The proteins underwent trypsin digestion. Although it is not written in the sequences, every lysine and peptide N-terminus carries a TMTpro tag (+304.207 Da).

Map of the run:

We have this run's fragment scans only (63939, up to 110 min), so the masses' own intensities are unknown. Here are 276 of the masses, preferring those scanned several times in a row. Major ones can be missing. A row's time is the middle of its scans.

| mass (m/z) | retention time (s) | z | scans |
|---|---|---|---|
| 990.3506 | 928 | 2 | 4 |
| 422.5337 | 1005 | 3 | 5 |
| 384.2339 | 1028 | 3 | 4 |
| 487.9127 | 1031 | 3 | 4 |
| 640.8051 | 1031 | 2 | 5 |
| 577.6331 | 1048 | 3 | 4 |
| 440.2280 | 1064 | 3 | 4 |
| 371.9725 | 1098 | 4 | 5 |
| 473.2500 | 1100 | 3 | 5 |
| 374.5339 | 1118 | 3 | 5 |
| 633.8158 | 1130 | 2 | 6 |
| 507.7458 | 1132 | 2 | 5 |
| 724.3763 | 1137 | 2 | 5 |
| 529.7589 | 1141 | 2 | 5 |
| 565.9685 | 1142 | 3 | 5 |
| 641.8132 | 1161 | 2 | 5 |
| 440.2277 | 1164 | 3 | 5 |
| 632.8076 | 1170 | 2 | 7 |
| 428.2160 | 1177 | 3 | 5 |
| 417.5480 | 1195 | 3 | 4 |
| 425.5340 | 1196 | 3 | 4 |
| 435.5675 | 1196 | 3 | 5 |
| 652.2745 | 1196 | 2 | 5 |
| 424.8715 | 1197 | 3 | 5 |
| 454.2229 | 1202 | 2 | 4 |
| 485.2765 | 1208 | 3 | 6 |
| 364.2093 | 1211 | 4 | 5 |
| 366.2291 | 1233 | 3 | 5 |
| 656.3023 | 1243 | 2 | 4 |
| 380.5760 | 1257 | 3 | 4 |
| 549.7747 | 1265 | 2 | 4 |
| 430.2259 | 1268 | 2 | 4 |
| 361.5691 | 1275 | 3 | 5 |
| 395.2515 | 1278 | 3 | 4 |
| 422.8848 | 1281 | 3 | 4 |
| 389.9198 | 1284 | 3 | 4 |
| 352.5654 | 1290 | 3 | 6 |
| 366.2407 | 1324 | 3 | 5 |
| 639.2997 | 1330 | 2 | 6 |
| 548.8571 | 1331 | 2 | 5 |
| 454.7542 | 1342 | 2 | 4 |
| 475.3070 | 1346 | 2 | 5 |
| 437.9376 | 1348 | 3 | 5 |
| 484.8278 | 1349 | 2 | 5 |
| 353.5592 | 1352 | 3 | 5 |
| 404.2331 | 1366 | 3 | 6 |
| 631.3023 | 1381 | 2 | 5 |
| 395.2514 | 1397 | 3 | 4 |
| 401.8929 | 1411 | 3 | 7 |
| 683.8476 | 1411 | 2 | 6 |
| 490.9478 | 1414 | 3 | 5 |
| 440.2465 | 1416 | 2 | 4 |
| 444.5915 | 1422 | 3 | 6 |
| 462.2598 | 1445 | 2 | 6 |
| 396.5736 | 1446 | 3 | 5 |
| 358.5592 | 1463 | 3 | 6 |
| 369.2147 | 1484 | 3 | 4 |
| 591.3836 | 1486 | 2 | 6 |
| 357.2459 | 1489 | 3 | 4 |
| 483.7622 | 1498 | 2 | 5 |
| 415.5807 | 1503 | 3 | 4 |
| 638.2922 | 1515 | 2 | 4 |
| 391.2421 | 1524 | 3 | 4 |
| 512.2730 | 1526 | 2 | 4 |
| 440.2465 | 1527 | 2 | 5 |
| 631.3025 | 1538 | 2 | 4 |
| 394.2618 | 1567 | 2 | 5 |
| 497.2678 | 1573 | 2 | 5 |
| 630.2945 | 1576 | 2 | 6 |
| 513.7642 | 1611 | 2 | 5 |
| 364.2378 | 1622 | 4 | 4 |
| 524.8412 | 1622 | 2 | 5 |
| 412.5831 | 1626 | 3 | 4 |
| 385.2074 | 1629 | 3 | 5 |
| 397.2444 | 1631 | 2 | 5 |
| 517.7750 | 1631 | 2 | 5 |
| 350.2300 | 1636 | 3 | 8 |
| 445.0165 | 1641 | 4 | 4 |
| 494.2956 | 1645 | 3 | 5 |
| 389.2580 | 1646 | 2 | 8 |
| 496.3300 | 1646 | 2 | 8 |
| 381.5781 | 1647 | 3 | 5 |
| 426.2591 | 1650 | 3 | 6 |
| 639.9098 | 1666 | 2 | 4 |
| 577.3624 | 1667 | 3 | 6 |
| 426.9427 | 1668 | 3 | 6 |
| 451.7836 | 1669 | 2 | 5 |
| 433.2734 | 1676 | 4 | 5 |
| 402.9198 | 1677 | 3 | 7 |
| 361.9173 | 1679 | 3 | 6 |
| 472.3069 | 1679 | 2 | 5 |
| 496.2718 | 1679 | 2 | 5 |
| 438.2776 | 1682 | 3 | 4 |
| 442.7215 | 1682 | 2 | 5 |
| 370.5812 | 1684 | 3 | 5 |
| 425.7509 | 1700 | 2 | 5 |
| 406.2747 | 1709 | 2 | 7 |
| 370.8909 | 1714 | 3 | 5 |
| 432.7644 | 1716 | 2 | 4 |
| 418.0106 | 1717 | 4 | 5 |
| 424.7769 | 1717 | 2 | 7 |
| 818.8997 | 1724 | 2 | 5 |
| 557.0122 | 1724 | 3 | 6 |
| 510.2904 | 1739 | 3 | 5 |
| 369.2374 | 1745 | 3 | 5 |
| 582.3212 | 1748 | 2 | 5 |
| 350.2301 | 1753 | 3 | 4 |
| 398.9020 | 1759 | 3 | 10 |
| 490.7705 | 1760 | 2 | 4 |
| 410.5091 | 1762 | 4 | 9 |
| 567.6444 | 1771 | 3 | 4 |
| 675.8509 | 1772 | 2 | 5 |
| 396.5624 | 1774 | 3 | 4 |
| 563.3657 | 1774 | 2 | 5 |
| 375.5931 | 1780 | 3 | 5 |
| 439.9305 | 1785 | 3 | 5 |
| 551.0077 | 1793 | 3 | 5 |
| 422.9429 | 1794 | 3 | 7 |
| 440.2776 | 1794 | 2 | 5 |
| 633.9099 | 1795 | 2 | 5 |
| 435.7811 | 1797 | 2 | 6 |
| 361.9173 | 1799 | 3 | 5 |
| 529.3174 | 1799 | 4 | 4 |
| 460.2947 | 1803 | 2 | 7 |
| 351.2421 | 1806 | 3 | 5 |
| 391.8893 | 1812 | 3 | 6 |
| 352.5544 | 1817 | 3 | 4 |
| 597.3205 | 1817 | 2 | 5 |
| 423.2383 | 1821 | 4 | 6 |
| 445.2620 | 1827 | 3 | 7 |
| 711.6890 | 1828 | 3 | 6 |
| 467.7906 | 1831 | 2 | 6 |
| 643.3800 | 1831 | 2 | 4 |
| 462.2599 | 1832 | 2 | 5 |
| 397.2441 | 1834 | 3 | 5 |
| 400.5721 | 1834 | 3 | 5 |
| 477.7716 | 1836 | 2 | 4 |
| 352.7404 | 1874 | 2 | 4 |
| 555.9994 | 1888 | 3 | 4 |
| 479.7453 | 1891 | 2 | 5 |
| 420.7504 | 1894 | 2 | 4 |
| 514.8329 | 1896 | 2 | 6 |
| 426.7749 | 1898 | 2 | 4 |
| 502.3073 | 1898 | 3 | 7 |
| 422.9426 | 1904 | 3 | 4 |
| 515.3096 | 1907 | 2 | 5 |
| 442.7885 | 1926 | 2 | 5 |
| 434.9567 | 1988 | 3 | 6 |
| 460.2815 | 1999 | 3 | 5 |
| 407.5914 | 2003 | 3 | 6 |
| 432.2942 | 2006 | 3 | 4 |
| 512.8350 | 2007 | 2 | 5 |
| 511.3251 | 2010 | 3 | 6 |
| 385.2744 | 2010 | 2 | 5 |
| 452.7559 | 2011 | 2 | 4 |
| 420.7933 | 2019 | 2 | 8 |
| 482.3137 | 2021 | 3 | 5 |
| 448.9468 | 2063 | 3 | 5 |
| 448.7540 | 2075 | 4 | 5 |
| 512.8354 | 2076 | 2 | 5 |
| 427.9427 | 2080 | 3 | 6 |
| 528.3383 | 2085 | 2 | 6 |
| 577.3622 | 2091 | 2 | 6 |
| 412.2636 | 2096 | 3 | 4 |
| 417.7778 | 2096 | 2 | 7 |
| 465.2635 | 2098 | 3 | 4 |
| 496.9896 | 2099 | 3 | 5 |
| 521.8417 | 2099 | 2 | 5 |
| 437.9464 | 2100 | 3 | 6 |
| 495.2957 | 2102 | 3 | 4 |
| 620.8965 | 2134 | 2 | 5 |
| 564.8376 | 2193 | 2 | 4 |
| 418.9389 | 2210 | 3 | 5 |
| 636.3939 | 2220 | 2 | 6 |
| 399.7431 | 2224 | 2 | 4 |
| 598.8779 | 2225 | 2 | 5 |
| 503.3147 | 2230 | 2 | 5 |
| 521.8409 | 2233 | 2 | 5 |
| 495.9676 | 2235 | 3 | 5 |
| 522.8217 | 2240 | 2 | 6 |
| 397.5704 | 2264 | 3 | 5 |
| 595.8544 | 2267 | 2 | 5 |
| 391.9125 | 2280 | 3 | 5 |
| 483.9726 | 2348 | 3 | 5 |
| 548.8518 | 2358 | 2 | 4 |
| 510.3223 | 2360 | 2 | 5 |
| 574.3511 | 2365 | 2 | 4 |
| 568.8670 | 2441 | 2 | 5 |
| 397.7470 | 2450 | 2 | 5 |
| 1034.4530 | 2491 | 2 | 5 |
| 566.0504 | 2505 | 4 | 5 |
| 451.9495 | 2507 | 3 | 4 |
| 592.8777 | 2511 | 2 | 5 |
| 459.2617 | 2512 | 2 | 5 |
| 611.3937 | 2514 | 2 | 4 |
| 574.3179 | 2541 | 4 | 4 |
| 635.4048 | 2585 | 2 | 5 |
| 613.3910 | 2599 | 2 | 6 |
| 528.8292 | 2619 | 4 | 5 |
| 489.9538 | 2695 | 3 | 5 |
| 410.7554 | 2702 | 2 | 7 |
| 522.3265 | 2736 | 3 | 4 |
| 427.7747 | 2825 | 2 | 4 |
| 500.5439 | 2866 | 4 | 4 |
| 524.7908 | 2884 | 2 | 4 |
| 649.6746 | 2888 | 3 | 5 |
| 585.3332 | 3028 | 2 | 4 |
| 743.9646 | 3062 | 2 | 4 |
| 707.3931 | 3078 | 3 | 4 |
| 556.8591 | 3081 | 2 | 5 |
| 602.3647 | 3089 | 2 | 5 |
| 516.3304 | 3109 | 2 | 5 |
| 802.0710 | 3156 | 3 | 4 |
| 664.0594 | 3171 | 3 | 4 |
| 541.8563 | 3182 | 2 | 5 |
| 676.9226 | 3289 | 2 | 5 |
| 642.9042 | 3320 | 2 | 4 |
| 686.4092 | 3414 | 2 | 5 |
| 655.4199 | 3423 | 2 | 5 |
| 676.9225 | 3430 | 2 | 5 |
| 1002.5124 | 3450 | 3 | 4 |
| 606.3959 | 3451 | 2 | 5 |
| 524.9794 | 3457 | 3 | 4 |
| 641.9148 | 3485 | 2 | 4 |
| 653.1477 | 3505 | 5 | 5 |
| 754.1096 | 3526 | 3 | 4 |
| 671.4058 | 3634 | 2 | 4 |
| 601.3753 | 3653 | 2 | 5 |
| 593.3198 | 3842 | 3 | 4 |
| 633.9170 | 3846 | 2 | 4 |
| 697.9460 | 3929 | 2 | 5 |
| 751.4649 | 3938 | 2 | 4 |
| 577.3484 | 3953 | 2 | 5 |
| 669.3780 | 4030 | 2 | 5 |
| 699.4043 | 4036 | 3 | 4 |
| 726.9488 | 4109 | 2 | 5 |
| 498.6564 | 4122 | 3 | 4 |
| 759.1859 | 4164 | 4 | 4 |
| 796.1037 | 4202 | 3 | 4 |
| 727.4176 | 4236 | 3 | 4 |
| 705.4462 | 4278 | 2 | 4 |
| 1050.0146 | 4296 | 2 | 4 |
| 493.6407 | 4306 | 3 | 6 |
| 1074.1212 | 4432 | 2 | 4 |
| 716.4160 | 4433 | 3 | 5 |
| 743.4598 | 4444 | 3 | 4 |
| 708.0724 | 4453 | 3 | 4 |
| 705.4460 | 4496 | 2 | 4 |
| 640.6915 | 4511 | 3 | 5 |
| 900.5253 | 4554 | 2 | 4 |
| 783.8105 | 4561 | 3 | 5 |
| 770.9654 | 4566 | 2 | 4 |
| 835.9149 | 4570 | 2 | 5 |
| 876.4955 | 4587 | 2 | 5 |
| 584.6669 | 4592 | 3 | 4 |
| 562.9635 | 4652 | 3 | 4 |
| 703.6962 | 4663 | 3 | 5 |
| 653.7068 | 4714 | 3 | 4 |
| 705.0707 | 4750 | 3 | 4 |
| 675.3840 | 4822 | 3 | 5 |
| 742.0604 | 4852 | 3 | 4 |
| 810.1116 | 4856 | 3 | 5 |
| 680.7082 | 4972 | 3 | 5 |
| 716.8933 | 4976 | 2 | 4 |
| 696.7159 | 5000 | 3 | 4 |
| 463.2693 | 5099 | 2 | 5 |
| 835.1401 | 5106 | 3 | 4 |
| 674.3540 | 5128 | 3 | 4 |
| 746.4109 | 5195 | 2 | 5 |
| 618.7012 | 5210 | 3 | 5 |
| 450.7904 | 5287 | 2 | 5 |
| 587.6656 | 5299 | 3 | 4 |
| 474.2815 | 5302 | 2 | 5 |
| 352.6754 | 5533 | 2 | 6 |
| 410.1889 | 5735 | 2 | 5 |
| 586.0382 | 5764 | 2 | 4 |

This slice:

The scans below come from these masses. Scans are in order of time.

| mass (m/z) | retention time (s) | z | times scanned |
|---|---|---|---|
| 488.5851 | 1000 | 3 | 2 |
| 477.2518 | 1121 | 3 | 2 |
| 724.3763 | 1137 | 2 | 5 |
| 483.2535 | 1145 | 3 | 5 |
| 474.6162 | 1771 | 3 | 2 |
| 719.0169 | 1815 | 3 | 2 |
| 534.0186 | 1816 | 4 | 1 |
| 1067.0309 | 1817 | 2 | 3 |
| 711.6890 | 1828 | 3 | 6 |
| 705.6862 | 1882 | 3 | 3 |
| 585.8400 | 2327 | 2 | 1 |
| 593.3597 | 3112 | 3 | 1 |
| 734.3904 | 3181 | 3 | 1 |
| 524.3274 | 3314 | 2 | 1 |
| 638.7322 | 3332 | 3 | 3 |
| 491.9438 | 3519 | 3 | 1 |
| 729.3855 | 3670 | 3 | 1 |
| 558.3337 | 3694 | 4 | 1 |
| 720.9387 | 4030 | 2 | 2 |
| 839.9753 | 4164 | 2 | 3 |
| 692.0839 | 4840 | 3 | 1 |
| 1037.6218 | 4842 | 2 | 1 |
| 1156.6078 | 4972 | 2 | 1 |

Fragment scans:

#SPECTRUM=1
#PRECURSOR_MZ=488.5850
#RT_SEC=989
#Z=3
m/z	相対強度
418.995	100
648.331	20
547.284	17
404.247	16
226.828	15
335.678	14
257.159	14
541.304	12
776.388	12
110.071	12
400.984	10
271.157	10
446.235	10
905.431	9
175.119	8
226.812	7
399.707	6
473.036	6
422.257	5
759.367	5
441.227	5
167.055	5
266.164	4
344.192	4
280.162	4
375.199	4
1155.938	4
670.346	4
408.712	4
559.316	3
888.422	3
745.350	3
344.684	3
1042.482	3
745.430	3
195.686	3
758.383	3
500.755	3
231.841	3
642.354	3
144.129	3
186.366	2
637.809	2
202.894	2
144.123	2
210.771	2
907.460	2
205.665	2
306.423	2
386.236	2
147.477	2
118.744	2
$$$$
Interpreted peaks: nothing assigned
Putative peptide: no reliable match

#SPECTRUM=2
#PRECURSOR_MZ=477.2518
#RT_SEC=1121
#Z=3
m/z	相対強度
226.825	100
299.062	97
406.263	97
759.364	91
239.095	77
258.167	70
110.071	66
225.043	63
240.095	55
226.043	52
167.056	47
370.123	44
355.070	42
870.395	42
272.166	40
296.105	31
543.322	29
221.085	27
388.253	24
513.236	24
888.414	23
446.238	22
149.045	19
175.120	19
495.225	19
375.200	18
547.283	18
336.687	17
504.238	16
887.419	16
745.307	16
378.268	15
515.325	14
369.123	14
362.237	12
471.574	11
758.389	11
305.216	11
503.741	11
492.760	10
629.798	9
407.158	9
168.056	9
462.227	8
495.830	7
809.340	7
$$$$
Interpreted peaks: b1 = 406.263, H immonium = 110.071, y8-NH3 = 870.395, b2(2+) = 272.166, b2 = 543.322, y4 = 446.238, y1 = 175.120, y3 = 375.200, y5 = 547.283, b3(2+) = 336.687, y9-NH3(2+) = 504.238, y8 = 887.419, a1 = 378.268, a2 = 515.325, precursor-NH3(3+) = 471.574, y7 = 758.389, tag ion = 305.216, y9-H2O(2+) = 503.741, b6(2+) = 492.760
Putative peptide: THEQT(-18.01)TAAER
Chance of being right: 0.80
Also possible: THE(-18.01)QTTAAER (confidence 0.05)
Localization is not certain.

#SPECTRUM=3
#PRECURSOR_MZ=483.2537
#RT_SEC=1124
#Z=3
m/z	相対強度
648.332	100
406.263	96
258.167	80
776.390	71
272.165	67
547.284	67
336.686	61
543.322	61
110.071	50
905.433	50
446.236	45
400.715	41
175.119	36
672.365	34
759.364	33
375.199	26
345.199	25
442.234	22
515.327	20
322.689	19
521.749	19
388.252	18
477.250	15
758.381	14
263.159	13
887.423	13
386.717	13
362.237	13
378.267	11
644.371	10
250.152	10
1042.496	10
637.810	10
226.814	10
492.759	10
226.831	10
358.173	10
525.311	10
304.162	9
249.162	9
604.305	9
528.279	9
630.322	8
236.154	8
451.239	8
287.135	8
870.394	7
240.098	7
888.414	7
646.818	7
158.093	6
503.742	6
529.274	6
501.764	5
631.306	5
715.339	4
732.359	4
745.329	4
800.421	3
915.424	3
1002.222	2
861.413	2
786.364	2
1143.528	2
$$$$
Interpreted peaks: y6 = 648.332, b1 = 406.263, y7 = 776.390, b2(2+) = 272.165, y5 = 547.284, b3(2+) = 336.686, b2 = 543.322, H immonium = 110.071, y8 = 905.433, y4 = 446.236, b4(2+) = 400.715, y1 = 175.119, b3 = 672.365, y7-NH3 = 759.364, y3 = 375.199, b5-H2O(2+) = 442.234, a2 = 515.327, y9(2+) = 521.749, precursor-H2O(3+) = 477.250, y7-H2O = 758.381, b2-H2O(2+) = 263.159, y8-H2O = 887.423, a1 = 378.267, a3 = 644.371, y9 = 1042.496, b6-H2O(2+) = 492.759, y3-NH3 = 358.173, b2-H2O = 525.311, y2 = 304.162, b7-H2O(2+) = 528.279, y6-H2O = 630.322, b5(2+) = 451.239, y2-NH3 = 287.135, y8-NH3 = 888.414, y1-NH3 = 158.093, y5-H2O = 529.274, b6(2+) = 501.764, y6-NH3 = 631.306, b4 = 800.421
Putative peptide: THEQTTAAER
Chance of being right: 0.99

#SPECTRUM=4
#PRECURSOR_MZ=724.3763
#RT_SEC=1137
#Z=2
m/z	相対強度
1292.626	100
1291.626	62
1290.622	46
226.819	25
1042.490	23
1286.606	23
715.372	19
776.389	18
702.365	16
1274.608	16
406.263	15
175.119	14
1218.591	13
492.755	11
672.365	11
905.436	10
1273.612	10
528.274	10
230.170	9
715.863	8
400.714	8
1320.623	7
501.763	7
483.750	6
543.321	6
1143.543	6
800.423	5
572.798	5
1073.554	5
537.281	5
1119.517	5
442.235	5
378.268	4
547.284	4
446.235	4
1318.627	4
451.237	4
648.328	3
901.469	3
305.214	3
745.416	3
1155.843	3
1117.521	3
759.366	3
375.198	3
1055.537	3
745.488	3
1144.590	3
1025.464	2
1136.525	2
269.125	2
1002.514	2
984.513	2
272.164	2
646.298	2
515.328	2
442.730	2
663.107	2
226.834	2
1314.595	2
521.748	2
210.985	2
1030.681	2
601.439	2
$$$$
The same neutral mass as scan 3, at another charge and at about the same time. Shared peaks include that scan's y3, y4, y5, y6, y7, y8, y9 and y9(2+).
Interpreted peaks: y9 = 1042.490, precursor-H2O(2+) = 715.372, y7 = 776.389, b1 = 406.263, y1 = 175.119, b6-H2O(2+) = 492.755, b3 = 672.365, y8 = 905.436, b7-H2O(2+) = 528.274, precursor-NH3(2+) = 715.863, b6(2+) = 501.763, b2 = 543.321, b4 = 800.423, b8(2+) = 572.798, b7 = 1073.554, b7(2+) = 537.281, b5-H2O(2+) = 442.235, a1 = 378.268, y5 = 547.284, y4 = 446.235, b5(2+) = 451.237, y6 = 648.328, b5 = 901.469, tag ion = 305.214, y7-NH3 = 759.366, y3 = 375.198, b7-H2O = 1055.537, b8 = 1144.590, y9-NH3 = 1025.464, b6 = 1002.514, b6-H2O = 984.513, a2 = 515.328, b5-NH3(2+) = 442.730, y9(2+) = 521.748
Putative peptide: THEQTTAAER
Chance of being right: 0.99

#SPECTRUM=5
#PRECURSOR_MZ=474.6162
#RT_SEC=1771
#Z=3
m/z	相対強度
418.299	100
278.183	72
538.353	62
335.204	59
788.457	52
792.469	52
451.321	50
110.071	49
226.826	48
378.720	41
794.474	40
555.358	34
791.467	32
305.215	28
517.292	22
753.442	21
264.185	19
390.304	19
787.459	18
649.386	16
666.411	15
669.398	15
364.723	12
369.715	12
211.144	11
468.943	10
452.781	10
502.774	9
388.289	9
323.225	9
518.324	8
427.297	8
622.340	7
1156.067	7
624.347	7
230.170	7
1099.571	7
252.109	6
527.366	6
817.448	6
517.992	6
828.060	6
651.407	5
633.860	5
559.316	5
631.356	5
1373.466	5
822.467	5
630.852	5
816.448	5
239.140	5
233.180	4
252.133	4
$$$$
Interpreted peaks: b1 = 418.299, b2(2+) = 278.183, y2 = 538.353, b3(2+) = 335.204, y1 = 451.321, H immonium = 110.071, b4(2+) = 378.720, b2 = 555.358, tag ion = 305.215, y4 = 753.442, a1 = 390.304, y3-NH3 = 649.386, y3 = 666.411, b3 = 669.398, b4-H2O(2+) = 369.715, precursor-NH3(3+) = 468.943, y6(2+) = 502.774, internal-HN = 252.109, a2 = 527.366
Putative peptide: IHNSQSK
Chance of being right: 0.99

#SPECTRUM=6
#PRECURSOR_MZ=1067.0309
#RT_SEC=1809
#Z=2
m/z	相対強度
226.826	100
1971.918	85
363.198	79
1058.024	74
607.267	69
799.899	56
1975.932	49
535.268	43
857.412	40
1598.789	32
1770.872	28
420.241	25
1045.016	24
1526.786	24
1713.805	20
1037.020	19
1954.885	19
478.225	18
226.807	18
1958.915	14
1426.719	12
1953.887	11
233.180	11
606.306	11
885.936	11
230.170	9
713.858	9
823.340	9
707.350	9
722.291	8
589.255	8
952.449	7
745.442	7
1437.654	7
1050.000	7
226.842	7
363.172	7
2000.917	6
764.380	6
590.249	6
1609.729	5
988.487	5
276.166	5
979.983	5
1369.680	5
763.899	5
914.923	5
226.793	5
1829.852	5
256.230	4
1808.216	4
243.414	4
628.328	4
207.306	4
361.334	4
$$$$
Interpreted peaks: y3 = 363.198, precursor-H2O(2+) = 1058.024, y5 = 607.267, y12(2+) = 799.899, b2 = 535.268, y13(2+) = 857.412, y12 = 1598.789, b11 = 1770.872, b1 = 420.241, b9 = 1526.786, y13 = 1713.805, y4 = 478.225, y10 = 1426.719, b3 = 606.306, b11(2+) = 885.936, y10(2+) = 713.858, y7 = 823.340, b4 = 707.350, y6 = 722.291, y5-H2O = 589.255, b5 = 764.380, y2 = 276.166, b13(2+) = 979.983, y9 = 1369.680, b9(2+) = 763.899, y8(2+) = 628.328
Putative peptide: DDATGNKTDEDSTR
Chance of being right: 0.99

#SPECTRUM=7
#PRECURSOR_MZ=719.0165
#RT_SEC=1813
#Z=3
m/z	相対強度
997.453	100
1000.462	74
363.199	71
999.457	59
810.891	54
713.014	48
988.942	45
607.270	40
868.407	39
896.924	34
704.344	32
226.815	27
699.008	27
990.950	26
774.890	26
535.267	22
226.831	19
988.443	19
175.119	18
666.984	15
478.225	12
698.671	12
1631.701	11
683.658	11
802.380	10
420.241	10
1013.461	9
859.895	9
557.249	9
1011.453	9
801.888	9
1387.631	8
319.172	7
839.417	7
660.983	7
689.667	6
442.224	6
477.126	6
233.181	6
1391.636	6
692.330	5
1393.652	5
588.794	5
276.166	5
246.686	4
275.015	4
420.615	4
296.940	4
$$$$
Against scan 6, this peptide measures about 21.98 Da heavier. The peaks in common include scan 6's b1, b2, y2, y3, y4 and y5. Moved by the same mass, divided by the ion's charge: that scan's b9(2+) to 774.890, b11(2+) to 896.924, y12(2+) to 810.891, y13(2+) to 868.407.
Interpreted peaks: y3 = 363.199, y12(2+) = 810.891, precursor-H2O(3+) = 713.014, y5 = 607.270, y13(2+) = 868.407, b11(2+) = 896.924, b9(2+) = 774.890, b2 = 535.267, y1 = 175.119, y4 = 478.225, y12-NH3(2+) = 802.380, b1 = 420.241, y13-NH3(2+) = 859.895, y12-H2O(2+) = 801.888, b10(2+) = 839.417, y2 = 276.166
Putative peptide: DDATGNKTDEDSTR + a sodium ion in place of a proton (+21.982 Da) (site open)
Chance of being right: 0.90

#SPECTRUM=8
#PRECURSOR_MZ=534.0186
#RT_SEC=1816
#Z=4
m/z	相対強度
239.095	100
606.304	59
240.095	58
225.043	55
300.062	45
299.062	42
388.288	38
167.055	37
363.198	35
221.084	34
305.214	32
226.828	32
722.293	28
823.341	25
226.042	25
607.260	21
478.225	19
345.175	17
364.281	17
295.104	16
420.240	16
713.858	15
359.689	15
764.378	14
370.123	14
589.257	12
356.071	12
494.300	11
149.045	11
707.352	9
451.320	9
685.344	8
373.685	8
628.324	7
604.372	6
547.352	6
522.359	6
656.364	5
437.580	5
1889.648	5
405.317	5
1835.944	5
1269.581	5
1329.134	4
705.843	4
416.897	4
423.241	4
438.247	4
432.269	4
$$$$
Same neutral mass as scan 6, at another charge and at about the same time. Recurring here: scan 6's b4, b5, y3, y4, y6, y7, y8(2+) and y10(2+).
Interpreted peaks: b3 = 606.304, y3 = 363.198, tag ion = 305.214, y6 = 722.293, y7 = 823.341, y4 = 478.225, b1 = 420.240, y10(2+) = 713.858, b5 = 764.378, y5-H2O = 589.257, b4 = 707.352, y9(2+) = 685.344, y8(2+) = 628.324, internal-GNK = 604.372
Putative peptide: DDATGNKTDEDSTR
Chance of being right: 0.99

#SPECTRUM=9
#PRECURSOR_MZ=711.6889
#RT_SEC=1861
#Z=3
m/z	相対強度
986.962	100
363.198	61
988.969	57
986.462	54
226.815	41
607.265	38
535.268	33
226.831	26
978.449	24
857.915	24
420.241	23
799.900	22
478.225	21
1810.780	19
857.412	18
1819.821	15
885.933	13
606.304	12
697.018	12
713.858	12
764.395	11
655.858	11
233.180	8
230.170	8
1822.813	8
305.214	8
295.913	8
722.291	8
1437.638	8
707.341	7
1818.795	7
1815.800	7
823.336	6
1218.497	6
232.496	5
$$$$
Same neutral mass as scan 8, in a different charge state. The peaks in common include that scan's b1, b3, b4, y3, y4, y6, y7 and y10(2+).
Interpreted peaks: y3 = 363.198, y5 = 607.265, b2 = 535.268, y13(2+)+i = 857.915, b1 = 420.241, y12(2+) = 799.900, y4 = 478.225, y13(2+) = 857.412, b11(2+) = 885.933, b3 = 606.304, y10(2+) = 713.858, b7(2+) = 655.858, tag ion = 305.214, y6 = 722.291, b4 = 707.341, y7 = 823.336
Putative peptide: DDATGNKTDEDSTR
Chance of being right: 0.99

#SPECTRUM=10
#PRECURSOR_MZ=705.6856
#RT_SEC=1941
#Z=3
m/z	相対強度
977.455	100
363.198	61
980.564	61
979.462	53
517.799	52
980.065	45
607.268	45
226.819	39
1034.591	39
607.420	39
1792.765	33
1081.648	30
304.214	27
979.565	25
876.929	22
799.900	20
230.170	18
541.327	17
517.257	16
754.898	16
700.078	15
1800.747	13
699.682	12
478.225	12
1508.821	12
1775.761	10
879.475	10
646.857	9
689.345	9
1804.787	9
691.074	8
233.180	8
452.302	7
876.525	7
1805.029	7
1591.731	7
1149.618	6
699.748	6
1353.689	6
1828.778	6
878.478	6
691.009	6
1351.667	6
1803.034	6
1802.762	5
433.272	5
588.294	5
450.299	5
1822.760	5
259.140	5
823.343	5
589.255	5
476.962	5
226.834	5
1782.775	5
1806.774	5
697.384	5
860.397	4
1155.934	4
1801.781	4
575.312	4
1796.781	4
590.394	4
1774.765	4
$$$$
Interpreted peaks: y3 = 363.198, y5 = 607.268, b11(2+) = 876.929, y12(2+) = 799.900, b2 = 517.257, b9(2+) = 754.898, precursor-H2O(3+) = 699.682, y4 = 478.225, b7(2+) = 646.857, b4 = 689.345, y9-H2O = 1351.667, b3 = 588.294, y2-NH3 = 259.140, y7 = 823.343, y5-H2O = 589.255, b8(2+) = 697.384
Putative peptide: D(-18.01)DATGNKTDEDSTR
Chance of being right: 0.45
Also possible: DD(-18.01)ATGNKTDEDSTR (confidence 0.45)
Localization is not certain.

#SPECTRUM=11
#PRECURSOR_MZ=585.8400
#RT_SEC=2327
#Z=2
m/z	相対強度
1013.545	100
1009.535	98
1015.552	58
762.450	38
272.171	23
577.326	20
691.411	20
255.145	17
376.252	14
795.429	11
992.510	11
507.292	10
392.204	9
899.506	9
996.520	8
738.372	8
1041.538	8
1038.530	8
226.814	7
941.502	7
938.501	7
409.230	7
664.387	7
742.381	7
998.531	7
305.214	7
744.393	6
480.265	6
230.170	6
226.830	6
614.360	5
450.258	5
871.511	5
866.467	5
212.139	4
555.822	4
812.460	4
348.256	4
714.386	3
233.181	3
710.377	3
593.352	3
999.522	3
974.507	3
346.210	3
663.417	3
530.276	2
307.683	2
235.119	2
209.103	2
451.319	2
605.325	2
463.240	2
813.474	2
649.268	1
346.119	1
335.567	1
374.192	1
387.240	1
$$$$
Interpreted peaks: b5 = 762.450, y2 = 272.171, precursor-NH3(2+) = 577.326, b4 = 691.411, y2-NH3 = 255.145, b1 = 376.252, y7 = 795.429, b2 = 507.292, y3-NH3 = 392.204, b6 = 899.506, y3 = 409.230, y6 = 664.387, tag ion = 305.214, y4 = 480.265, b6(2+) = 450.258, a6 = 871.511, a1 = 348.256, y5 = 593.352, a4 = 663.417, y4-NH3 = 463.240
Putative peptide: AMAIAHPR
Chance of being right: 0.50
Also possible: AMALAHPR (confidence 0.50)
Mass alone cannot separate the I and L versions.

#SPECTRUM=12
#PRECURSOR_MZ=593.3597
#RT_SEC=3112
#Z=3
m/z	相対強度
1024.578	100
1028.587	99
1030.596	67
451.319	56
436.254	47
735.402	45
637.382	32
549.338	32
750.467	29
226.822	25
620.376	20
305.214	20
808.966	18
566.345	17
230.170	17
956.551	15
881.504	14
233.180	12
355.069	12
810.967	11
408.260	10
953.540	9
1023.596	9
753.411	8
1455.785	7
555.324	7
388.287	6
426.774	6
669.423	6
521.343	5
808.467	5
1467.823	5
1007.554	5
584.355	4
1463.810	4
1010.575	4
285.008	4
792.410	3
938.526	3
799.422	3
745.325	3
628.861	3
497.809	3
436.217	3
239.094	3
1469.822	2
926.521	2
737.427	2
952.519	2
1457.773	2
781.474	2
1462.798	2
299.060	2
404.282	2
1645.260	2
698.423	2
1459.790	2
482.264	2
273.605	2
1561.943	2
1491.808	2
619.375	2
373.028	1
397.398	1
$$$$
Interpreted peaks: y1 = 451.319, tag ion = 305.214, b5(2+) = 555.324, b2(2+) = 426.774, y3 = 669.423, b6(2+) = 628.861, b4(2+) = 497.809, y6 = 926.521
Putative peptide: KDAADFAK
Chance of being right: 0.90

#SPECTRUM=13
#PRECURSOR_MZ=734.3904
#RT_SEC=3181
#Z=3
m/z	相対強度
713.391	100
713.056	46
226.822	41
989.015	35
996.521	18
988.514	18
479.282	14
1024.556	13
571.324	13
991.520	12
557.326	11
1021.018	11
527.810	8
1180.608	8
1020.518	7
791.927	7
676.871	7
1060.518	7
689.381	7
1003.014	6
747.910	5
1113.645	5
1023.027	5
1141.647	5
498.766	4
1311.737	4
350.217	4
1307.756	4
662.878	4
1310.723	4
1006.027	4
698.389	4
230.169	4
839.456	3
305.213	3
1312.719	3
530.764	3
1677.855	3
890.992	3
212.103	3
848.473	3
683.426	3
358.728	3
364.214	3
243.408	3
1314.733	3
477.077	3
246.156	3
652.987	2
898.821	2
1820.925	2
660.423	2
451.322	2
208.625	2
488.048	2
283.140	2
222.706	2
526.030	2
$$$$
Interpreted peaks: precursor-CH4SO(3+)+i = 713.391, precursor-CH4SO(3+) = 713.056, y10-CH4SO = 996.521, b5(2+) = 479.282, b7(2+) = 571.324, b6(2+) = 527.810, y12-CH4SO = 1180.608, b9(2+) = 676.871, y10 = 1060.518, b11(2+) = 747.910, a7 = 1113.645, b7 = 1141.647, y10-CH4SO(2+) = 498.766, b13-NH3(2+) = 839.456, tag ion = 305.213, y10(2+) = 530.764, b3-NH3(2+) = 364.214, y2 = 246.156
Putative peptide: RPWVNPSPNAASLNM(+15.99)AR
Chance of being right: 0.90

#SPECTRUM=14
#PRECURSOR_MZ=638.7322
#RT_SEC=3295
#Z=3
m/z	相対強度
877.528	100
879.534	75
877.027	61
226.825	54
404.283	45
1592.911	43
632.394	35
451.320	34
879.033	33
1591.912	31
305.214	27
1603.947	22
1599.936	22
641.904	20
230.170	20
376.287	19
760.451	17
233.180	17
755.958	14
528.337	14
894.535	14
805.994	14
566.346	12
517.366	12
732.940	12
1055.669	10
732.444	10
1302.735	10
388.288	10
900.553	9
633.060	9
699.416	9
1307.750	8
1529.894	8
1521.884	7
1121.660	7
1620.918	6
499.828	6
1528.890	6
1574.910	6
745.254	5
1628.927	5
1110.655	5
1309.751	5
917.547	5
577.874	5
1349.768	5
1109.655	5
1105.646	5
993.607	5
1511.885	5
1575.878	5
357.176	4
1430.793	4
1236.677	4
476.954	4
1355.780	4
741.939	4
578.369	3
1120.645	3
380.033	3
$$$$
Interpreted peaks: b1 = 404.283, b3 = 632.394, y1 = 451.320, tag ion = 305.214, y6(2+) = 641.904, a1 = 376.287, b4 = 760.451, y8(2+) = 755.958, y4(2+) = 528.337, y2 = 566.346, b2 = 517.366, b8(2+)+i = 732.940, y4 = 1055.669, b8(2+) = 732.444, precursor-NH3(3+) = 633.060, y7(2+) = 699.416, y3(2+) = 499.828, y5(2+) = 577.874, internal-IDQ = 357.176
Putative peptide: VIDQVGKDK
Chance of being right: 0.99

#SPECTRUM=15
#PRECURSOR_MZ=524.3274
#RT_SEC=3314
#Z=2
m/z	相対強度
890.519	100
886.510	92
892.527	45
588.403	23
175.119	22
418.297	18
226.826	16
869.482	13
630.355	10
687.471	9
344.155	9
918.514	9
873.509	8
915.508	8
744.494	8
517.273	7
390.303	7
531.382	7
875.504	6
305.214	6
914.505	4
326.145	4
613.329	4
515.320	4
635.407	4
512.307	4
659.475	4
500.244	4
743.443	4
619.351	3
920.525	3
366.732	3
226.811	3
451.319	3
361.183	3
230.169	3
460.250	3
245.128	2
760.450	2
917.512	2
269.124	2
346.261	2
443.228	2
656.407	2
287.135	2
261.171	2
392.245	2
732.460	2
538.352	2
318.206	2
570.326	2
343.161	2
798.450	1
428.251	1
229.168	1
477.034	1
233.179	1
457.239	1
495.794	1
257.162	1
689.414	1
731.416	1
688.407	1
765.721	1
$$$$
Interpreted peaks: b3 = 588.403, y1 = 175.119, b1 = 418.297, y6 = 630.355, b4 = 687.471, y3-NH3 = 344.155, b5 = 744.494, y5 = 517.273, a1 = 390.303, b2 = 531.382, tag ion = 305.214, y6-NH3 = 613.329, precursor-H2O(2+) = 515.320, a4 = 659.475, y5-NH3 = 500.244, y3 = 361.183, y4 = 460.250, y4-NH3 = 443.228, y2-NH3 = 287.135, internal-GVGE = 343.161
Putative peptide: LIGVGER
Chance of being right: 0.99

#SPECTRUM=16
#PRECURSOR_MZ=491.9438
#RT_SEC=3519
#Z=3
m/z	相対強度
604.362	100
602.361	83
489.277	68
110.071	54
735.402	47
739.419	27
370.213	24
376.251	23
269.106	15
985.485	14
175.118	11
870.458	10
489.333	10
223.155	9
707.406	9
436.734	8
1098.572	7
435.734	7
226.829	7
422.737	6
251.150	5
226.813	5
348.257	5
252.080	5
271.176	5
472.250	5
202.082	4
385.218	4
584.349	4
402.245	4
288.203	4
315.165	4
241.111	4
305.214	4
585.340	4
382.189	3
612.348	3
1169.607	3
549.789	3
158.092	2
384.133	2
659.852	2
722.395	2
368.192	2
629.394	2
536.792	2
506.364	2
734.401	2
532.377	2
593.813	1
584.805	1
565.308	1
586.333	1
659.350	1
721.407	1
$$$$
Interpreted peaks: b3 = 604.362, y5 = 602.361, y4 = 489.277, H immonium = 110.071, b4 = 735.402, y6 = 739.419, y6(2+) = 370.213, b1 = 376.251, internal-MH = 269.106, y8 = 985.485, y1 = 175.118, y7 = 870.458, b2 = 489.333, internal-HI-CO = 223.155, a4 = 707.406, b5(2+) = 436.734, y9 = 1098.572, y7(2+) = 435.734, internal-HI = 251.150, a1 = 348.257, y2-NH3 = 271.176, y4-NH3 = 472.250, internal-SN = 202.082, y3-NH3 = 385.218, y5-H2O = 584.349, y3 = 402.245, y2 = 288.203, internal-ISN = 315.165, internal-MH-CO = 241.111, tag ion = 305.214, y5-NH3 = 585.340, internal-MHI = 382.189, y9(2+) = 549.789, y1-NH3 = 158.092, internal-DMH = 384.133, y6-NH3 = 722.395, b7(2+) = 536.792, b8(2+) = 593.813, b8-H2O(2+) = 584.805, y6-H2O = 721.407
Putative peptide: AIDMHISNLR
Chance of being right: 0.99

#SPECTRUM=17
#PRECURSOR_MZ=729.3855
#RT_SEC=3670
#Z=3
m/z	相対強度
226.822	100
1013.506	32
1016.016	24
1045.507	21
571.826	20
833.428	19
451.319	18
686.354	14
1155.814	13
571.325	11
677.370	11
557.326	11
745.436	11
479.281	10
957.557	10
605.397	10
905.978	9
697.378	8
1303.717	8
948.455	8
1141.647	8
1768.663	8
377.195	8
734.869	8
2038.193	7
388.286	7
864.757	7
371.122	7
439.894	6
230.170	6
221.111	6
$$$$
Relative to scan 13, the neutral mass is about 15.01 Da lighter. Recurring here: scan 13's b5(2+), b7 and b7(2+). Moved by the same mass: that scan's y10 to 1045.507.
Interpreted peaks: y10 = 1045.507, y8 = 833.428, b7(2+) = 571.325, b9(2+) = 677.370, b5(2+) = 479.281, b5 = 957.557, y9 = 948.455, b7 = 1141.647, y3 = 377.195
Putative peptide: RPWVNPSPN(+0.98)AASLNMAR
Chance of being right: 0.90

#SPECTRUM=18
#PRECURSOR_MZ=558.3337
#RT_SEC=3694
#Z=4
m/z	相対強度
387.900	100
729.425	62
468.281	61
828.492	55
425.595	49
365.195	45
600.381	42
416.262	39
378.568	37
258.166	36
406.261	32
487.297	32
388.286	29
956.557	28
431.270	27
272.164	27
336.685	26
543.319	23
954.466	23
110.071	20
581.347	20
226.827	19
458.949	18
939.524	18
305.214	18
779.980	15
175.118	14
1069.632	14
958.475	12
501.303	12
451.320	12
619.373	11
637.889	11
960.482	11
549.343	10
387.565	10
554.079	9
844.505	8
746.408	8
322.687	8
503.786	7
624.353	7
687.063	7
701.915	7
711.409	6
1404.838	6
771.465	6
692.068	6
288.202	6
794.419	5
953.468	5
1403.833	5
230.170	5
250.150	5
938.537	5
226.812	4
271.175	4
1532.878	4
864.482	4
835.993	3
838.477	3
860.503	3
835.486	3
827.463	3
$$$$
Interpreted peaks: b5(3+) = 387.900, y6 = 729.425, b7(3+) = 468.281, y7 = 828.492, b6(3+) = 425.595, b4(2+) = 365.195, y5 = 600.381, y3 = 416.262, b1 = 406.261, y4 = 487.297, y8 = 956.557, b2(2+) = 272.164, b3(2+) = 336.685, b2 = 543.319, H immonium = 110.071, b5(2+) = 581.347, y8-NH3 = 939.524, tag ion = 305.214, y11(2+) = 779.980, y1 = 175.118, y9 = 1069.632, b8(3+) = 501.303, internal-EGK = 619.373, b6(2+) = 637.889, precursor-NH3(4+) = 554.079, y12(2+) = 844.505, b7(2+) = 701.915, y6-H2O = 711.409, y11-NH3(2+) = 771.465, y2 = 288.202, y8-H2O = 938.537, y2-NH3 = 271.175, y12-NH3(2+) = 835.993
Putative peptide: THEGKLQVELAQLR
Chance of being right: 0.99

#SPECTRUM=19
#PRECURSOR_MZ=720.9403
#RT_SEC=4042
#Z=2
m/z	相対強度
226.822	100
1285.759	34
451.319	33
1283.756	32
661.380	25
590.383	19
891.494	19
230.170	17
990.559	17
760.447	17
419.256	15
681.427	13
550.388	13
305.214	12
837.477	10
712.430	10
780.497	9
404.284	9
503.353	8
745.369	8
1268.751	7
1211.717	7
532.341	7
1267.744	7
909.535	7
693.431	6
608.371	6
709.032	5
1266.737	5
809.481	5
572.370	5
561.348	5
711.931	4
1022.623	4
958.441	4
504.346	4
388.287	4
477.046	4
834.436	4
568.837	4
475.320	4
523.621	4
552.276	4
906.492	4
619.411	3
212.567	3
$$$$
Interpreted peaks: y1 = 451.319, b3 = 661.380, b5 = 891.494, b6 = 990.559, b4 = 760.447, b1 = 419.256, y3 = 681.427, y2 = 550.388, tag ion = 305.214, precursor-NH3(2+) = 712.430, y4 = 780.497, b2 = 532.341, y5 = 909.535, precursor-H2O(2+) = 711.931, y6 = 1022.623, a2 = 504.346
Putative peptide: NLEVMVK
Chance of being right: 0.99

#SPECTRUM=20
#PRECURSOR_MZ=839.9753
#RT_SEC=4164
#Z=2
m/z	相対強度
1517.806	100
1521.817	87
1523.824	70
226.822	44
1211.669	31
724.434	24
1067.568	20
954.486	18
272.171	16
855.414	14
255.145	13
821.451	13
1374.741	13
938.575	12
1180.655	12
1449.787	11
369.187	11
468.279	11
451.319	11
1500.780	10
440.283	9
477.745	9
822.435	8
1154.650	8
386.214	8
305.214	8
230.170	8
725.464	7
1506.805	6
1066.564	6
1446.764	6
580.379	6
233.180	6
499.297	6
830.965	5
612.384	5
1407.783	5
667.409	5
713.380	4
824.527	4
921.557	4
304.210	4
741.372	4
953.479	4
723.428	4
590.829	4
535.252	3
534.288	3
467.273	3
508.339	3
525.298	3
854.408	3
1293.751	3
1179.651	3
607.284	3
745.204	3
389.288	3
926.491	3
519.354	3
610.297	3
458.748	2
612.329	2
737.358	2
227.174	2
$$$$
Interpreted peaks: y11 = 1211.669, b7 = 1067.568, b6 = 954.486, y2 = 272.171, b5 = 855.414, y2-NH3 = 255.145, y8 = 938.575, b8 = 1180.655, y3-NH3 = 369.187, b1 = 468.279, a1 = 440.283, y10 = 1154.650, y3 = 386.214, tag ion = 305.214, y6 = 725.464, y4 = 499.297, precursor-H2O(2+) = 830.965, y5 = 612.384, b10 = 1407.783, a4 = 713.380, y7 = 824.527, y8-NH3 = 921.557, b4 = 741.372, b2 = 525.298, a6 = 926.491, b3 = 612.329
Putative peptide: YGSENVLILNPR
Chance of being right: 0.99

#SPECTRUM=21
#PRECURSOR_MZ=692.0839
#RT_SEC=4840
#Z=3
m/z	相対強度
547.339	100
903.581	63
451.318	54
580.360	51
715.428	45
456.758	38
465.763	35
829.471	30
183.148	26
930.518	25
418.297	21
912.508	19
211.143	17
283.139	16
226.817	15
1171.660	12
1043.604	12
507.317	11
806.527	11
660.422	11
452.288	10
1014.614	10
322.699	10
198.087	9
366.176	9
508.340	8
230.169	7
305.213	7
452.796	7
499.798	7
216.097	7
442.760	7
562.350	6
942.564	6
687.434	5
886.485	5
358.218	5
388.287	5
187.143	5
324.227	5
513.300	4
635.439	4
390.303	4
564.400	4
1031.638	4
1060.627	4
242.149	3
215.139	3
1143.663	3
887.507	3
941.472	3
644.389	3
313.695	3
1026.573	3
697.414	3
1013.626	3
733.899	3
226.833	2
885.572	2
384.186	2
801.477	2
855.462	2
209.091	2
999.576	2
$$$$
Interpreted peaks: b2 = 547.339, y5 = 903.581, y1 = 451.318, y2 = 580.360, b4 = 715.428, b5 = 829.471, internal-PI-CO = 183.148, b6 = 930.518, b1 = 418.297, b6-H2O = 912.508, internal-PI = 211.143, internal-PAN = 283.139, b8 = 1171.660, b7 = 1043.604, y6-H2O(2+) = 507.317, y4 = 806.527, internal-LQPI = 452.288, y6-NH3 = 1014.614, internal-NT-H2O = 198.087, tag ion = 305.213, internal-NT = 216.097, y2-H2O = 562.350, a4 = 687.434, internal-TL-CO = 187.143, internal-PIL = 324.227, a1 = 390.303, y6 = 1031.638, internal-LQ = 242.149, internal-TL = 215.139, a8 = 1143.663, b3 = 644.389, b7-NH3 = 1026.573, b4-H2O = 697.414, y6-H2O = 1013.626, y5-H2O = 885.572, internal-PANT = 384.186, a5 = 801.477
Putative peptide: LEPANTLQPILEK
Chance of being right: 0.99

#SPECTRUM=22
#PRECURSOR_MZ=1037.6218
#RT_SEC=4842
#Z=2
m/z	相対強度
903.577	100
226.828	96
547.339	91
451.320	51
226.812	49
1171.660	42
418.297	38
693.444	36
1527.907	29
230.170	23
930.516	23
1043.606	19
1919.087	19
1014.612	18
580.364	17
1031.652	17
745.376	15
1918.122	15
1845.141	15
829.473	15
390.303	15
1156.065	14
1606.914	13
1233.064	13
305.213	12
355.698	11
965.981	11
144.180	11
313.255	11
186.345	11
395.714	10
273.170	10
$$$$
Same neutral mass as scan 21, in a different charge state and at about the same time. Recurring here: scan 21's b5, b6, b7, b8, y1, y2, y5 and y6.
Interpreted peaks: y5 = 903.577, b2 = 547.339, y1 = 451.320, b8 = 1171.660, b1 = 418.297, y3 = 693.444, y11 = 1527.907, b6 = 930.516, b7 = 1043.606, y6-NH3 = 1014.612, y2 = 580.364, y6 = 1031.652, b5 = 829.473, a1 = 390.303, b12-NH3 = 1606.914, tag ion = 305.213
Putative peptide: LEPANTLQPILEK
Chance of being right: 0.99

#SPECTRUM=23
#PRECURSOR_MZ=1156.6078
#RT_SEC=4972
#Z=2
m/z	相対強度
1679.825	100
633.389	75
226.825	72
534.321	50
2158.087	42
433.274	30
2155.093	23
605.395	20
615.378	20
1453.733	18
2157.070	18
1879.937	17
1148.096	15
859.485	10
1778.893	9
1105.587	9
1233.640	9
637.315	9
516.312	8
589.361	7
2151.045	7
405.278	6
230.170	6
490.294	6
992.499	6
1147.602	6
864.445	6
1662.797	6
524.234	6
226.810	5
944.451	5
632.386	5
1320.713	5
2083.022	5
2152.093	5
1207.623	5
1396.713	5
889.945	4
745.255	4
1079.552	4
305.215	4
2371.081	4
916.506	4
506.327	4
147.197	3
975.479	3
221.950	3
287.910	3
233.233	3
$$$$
Interpreted peaks: y14 = 1679.825, b3 = 633.389, b2 = 534.321, b1 = 433.274, a3 = 605.395, b3-H2O = 615.378, y12 = 1453.733, y16 = 1879.937, precursor-NH3(2+) = 1148.096, b5 = 859.485, y15 = 1778.893, y9 = 1105.587, y10 = 1233.640, y5 = 637.315, b2-H2O = 516.312, a1 = 405.278, y8 = 992.499, precursor-H2O(2+) = 1147.602, y7 = 864.445, y14-NH3 = 1662.797, y4 = 524.234, b9 = 1320.713, b8 = 1207.623, y11 = 1396.713, y15(2+) = 889.945, tag ion = 305.215, b6 = 916.506, a2 = 506.327, y8-NH3 = 975.479
Putative peptide: QTVPEGYQLQQVLMMSR
Chance of being right: 0.99

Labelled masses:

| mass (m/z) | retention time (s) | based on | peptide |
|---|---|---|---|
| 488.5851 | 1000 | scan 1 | unassigned |
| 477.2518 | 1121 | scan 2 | THEQT(-18.01)TAAER (site uncertain) |
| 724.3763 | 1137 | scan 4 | THEQTTAAER |
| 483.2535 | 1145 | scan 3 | THEQTTAAER |
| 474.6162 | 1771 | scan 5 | IHNSQSK |
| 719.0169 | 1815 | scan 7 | DDATGNKTDEDSTR + a sodium ion in place of a proton (+21.982 Da) (site open) |
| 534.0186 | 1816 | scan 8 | DDATGNKTDEDSTR |
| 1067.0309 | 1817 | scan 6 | DDATGNKTDEDSTR |
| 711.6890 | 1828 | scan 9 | DDATGNKTDEDSTR |
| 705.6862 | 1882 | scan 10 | D(-18.01)DATGNKTDEDSTR (site uncertain) |
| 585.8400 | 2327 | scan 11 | AMAIAHPR (I or L uncertain) |
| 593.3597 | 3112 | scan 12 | KDAADFAK |
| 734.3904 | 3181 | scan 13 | RPWVNPSPNAASLNM(+15.99)AR |
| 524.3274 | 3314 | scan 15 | LIGVGER |
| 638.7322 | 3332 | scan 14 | VIDQVGKDK |
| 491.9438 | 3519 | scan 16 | AIDMHISNLR |
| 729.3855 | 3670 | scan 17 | RPWVNPSPN(+0.98)AASLNMAR |
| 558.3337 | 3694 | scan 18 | THEGKLQVELAQLR |
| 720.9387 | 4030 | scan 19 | NLEVMVK |
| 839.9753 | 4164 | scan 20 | YGSENVLILNPR |
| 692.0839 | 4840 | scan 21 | LEPANTLQPILEK |
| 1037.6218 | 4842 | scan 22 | LEPANTLQPILEK |
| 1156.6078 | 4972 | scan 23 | QTVPEGYQLQQVLMMSR |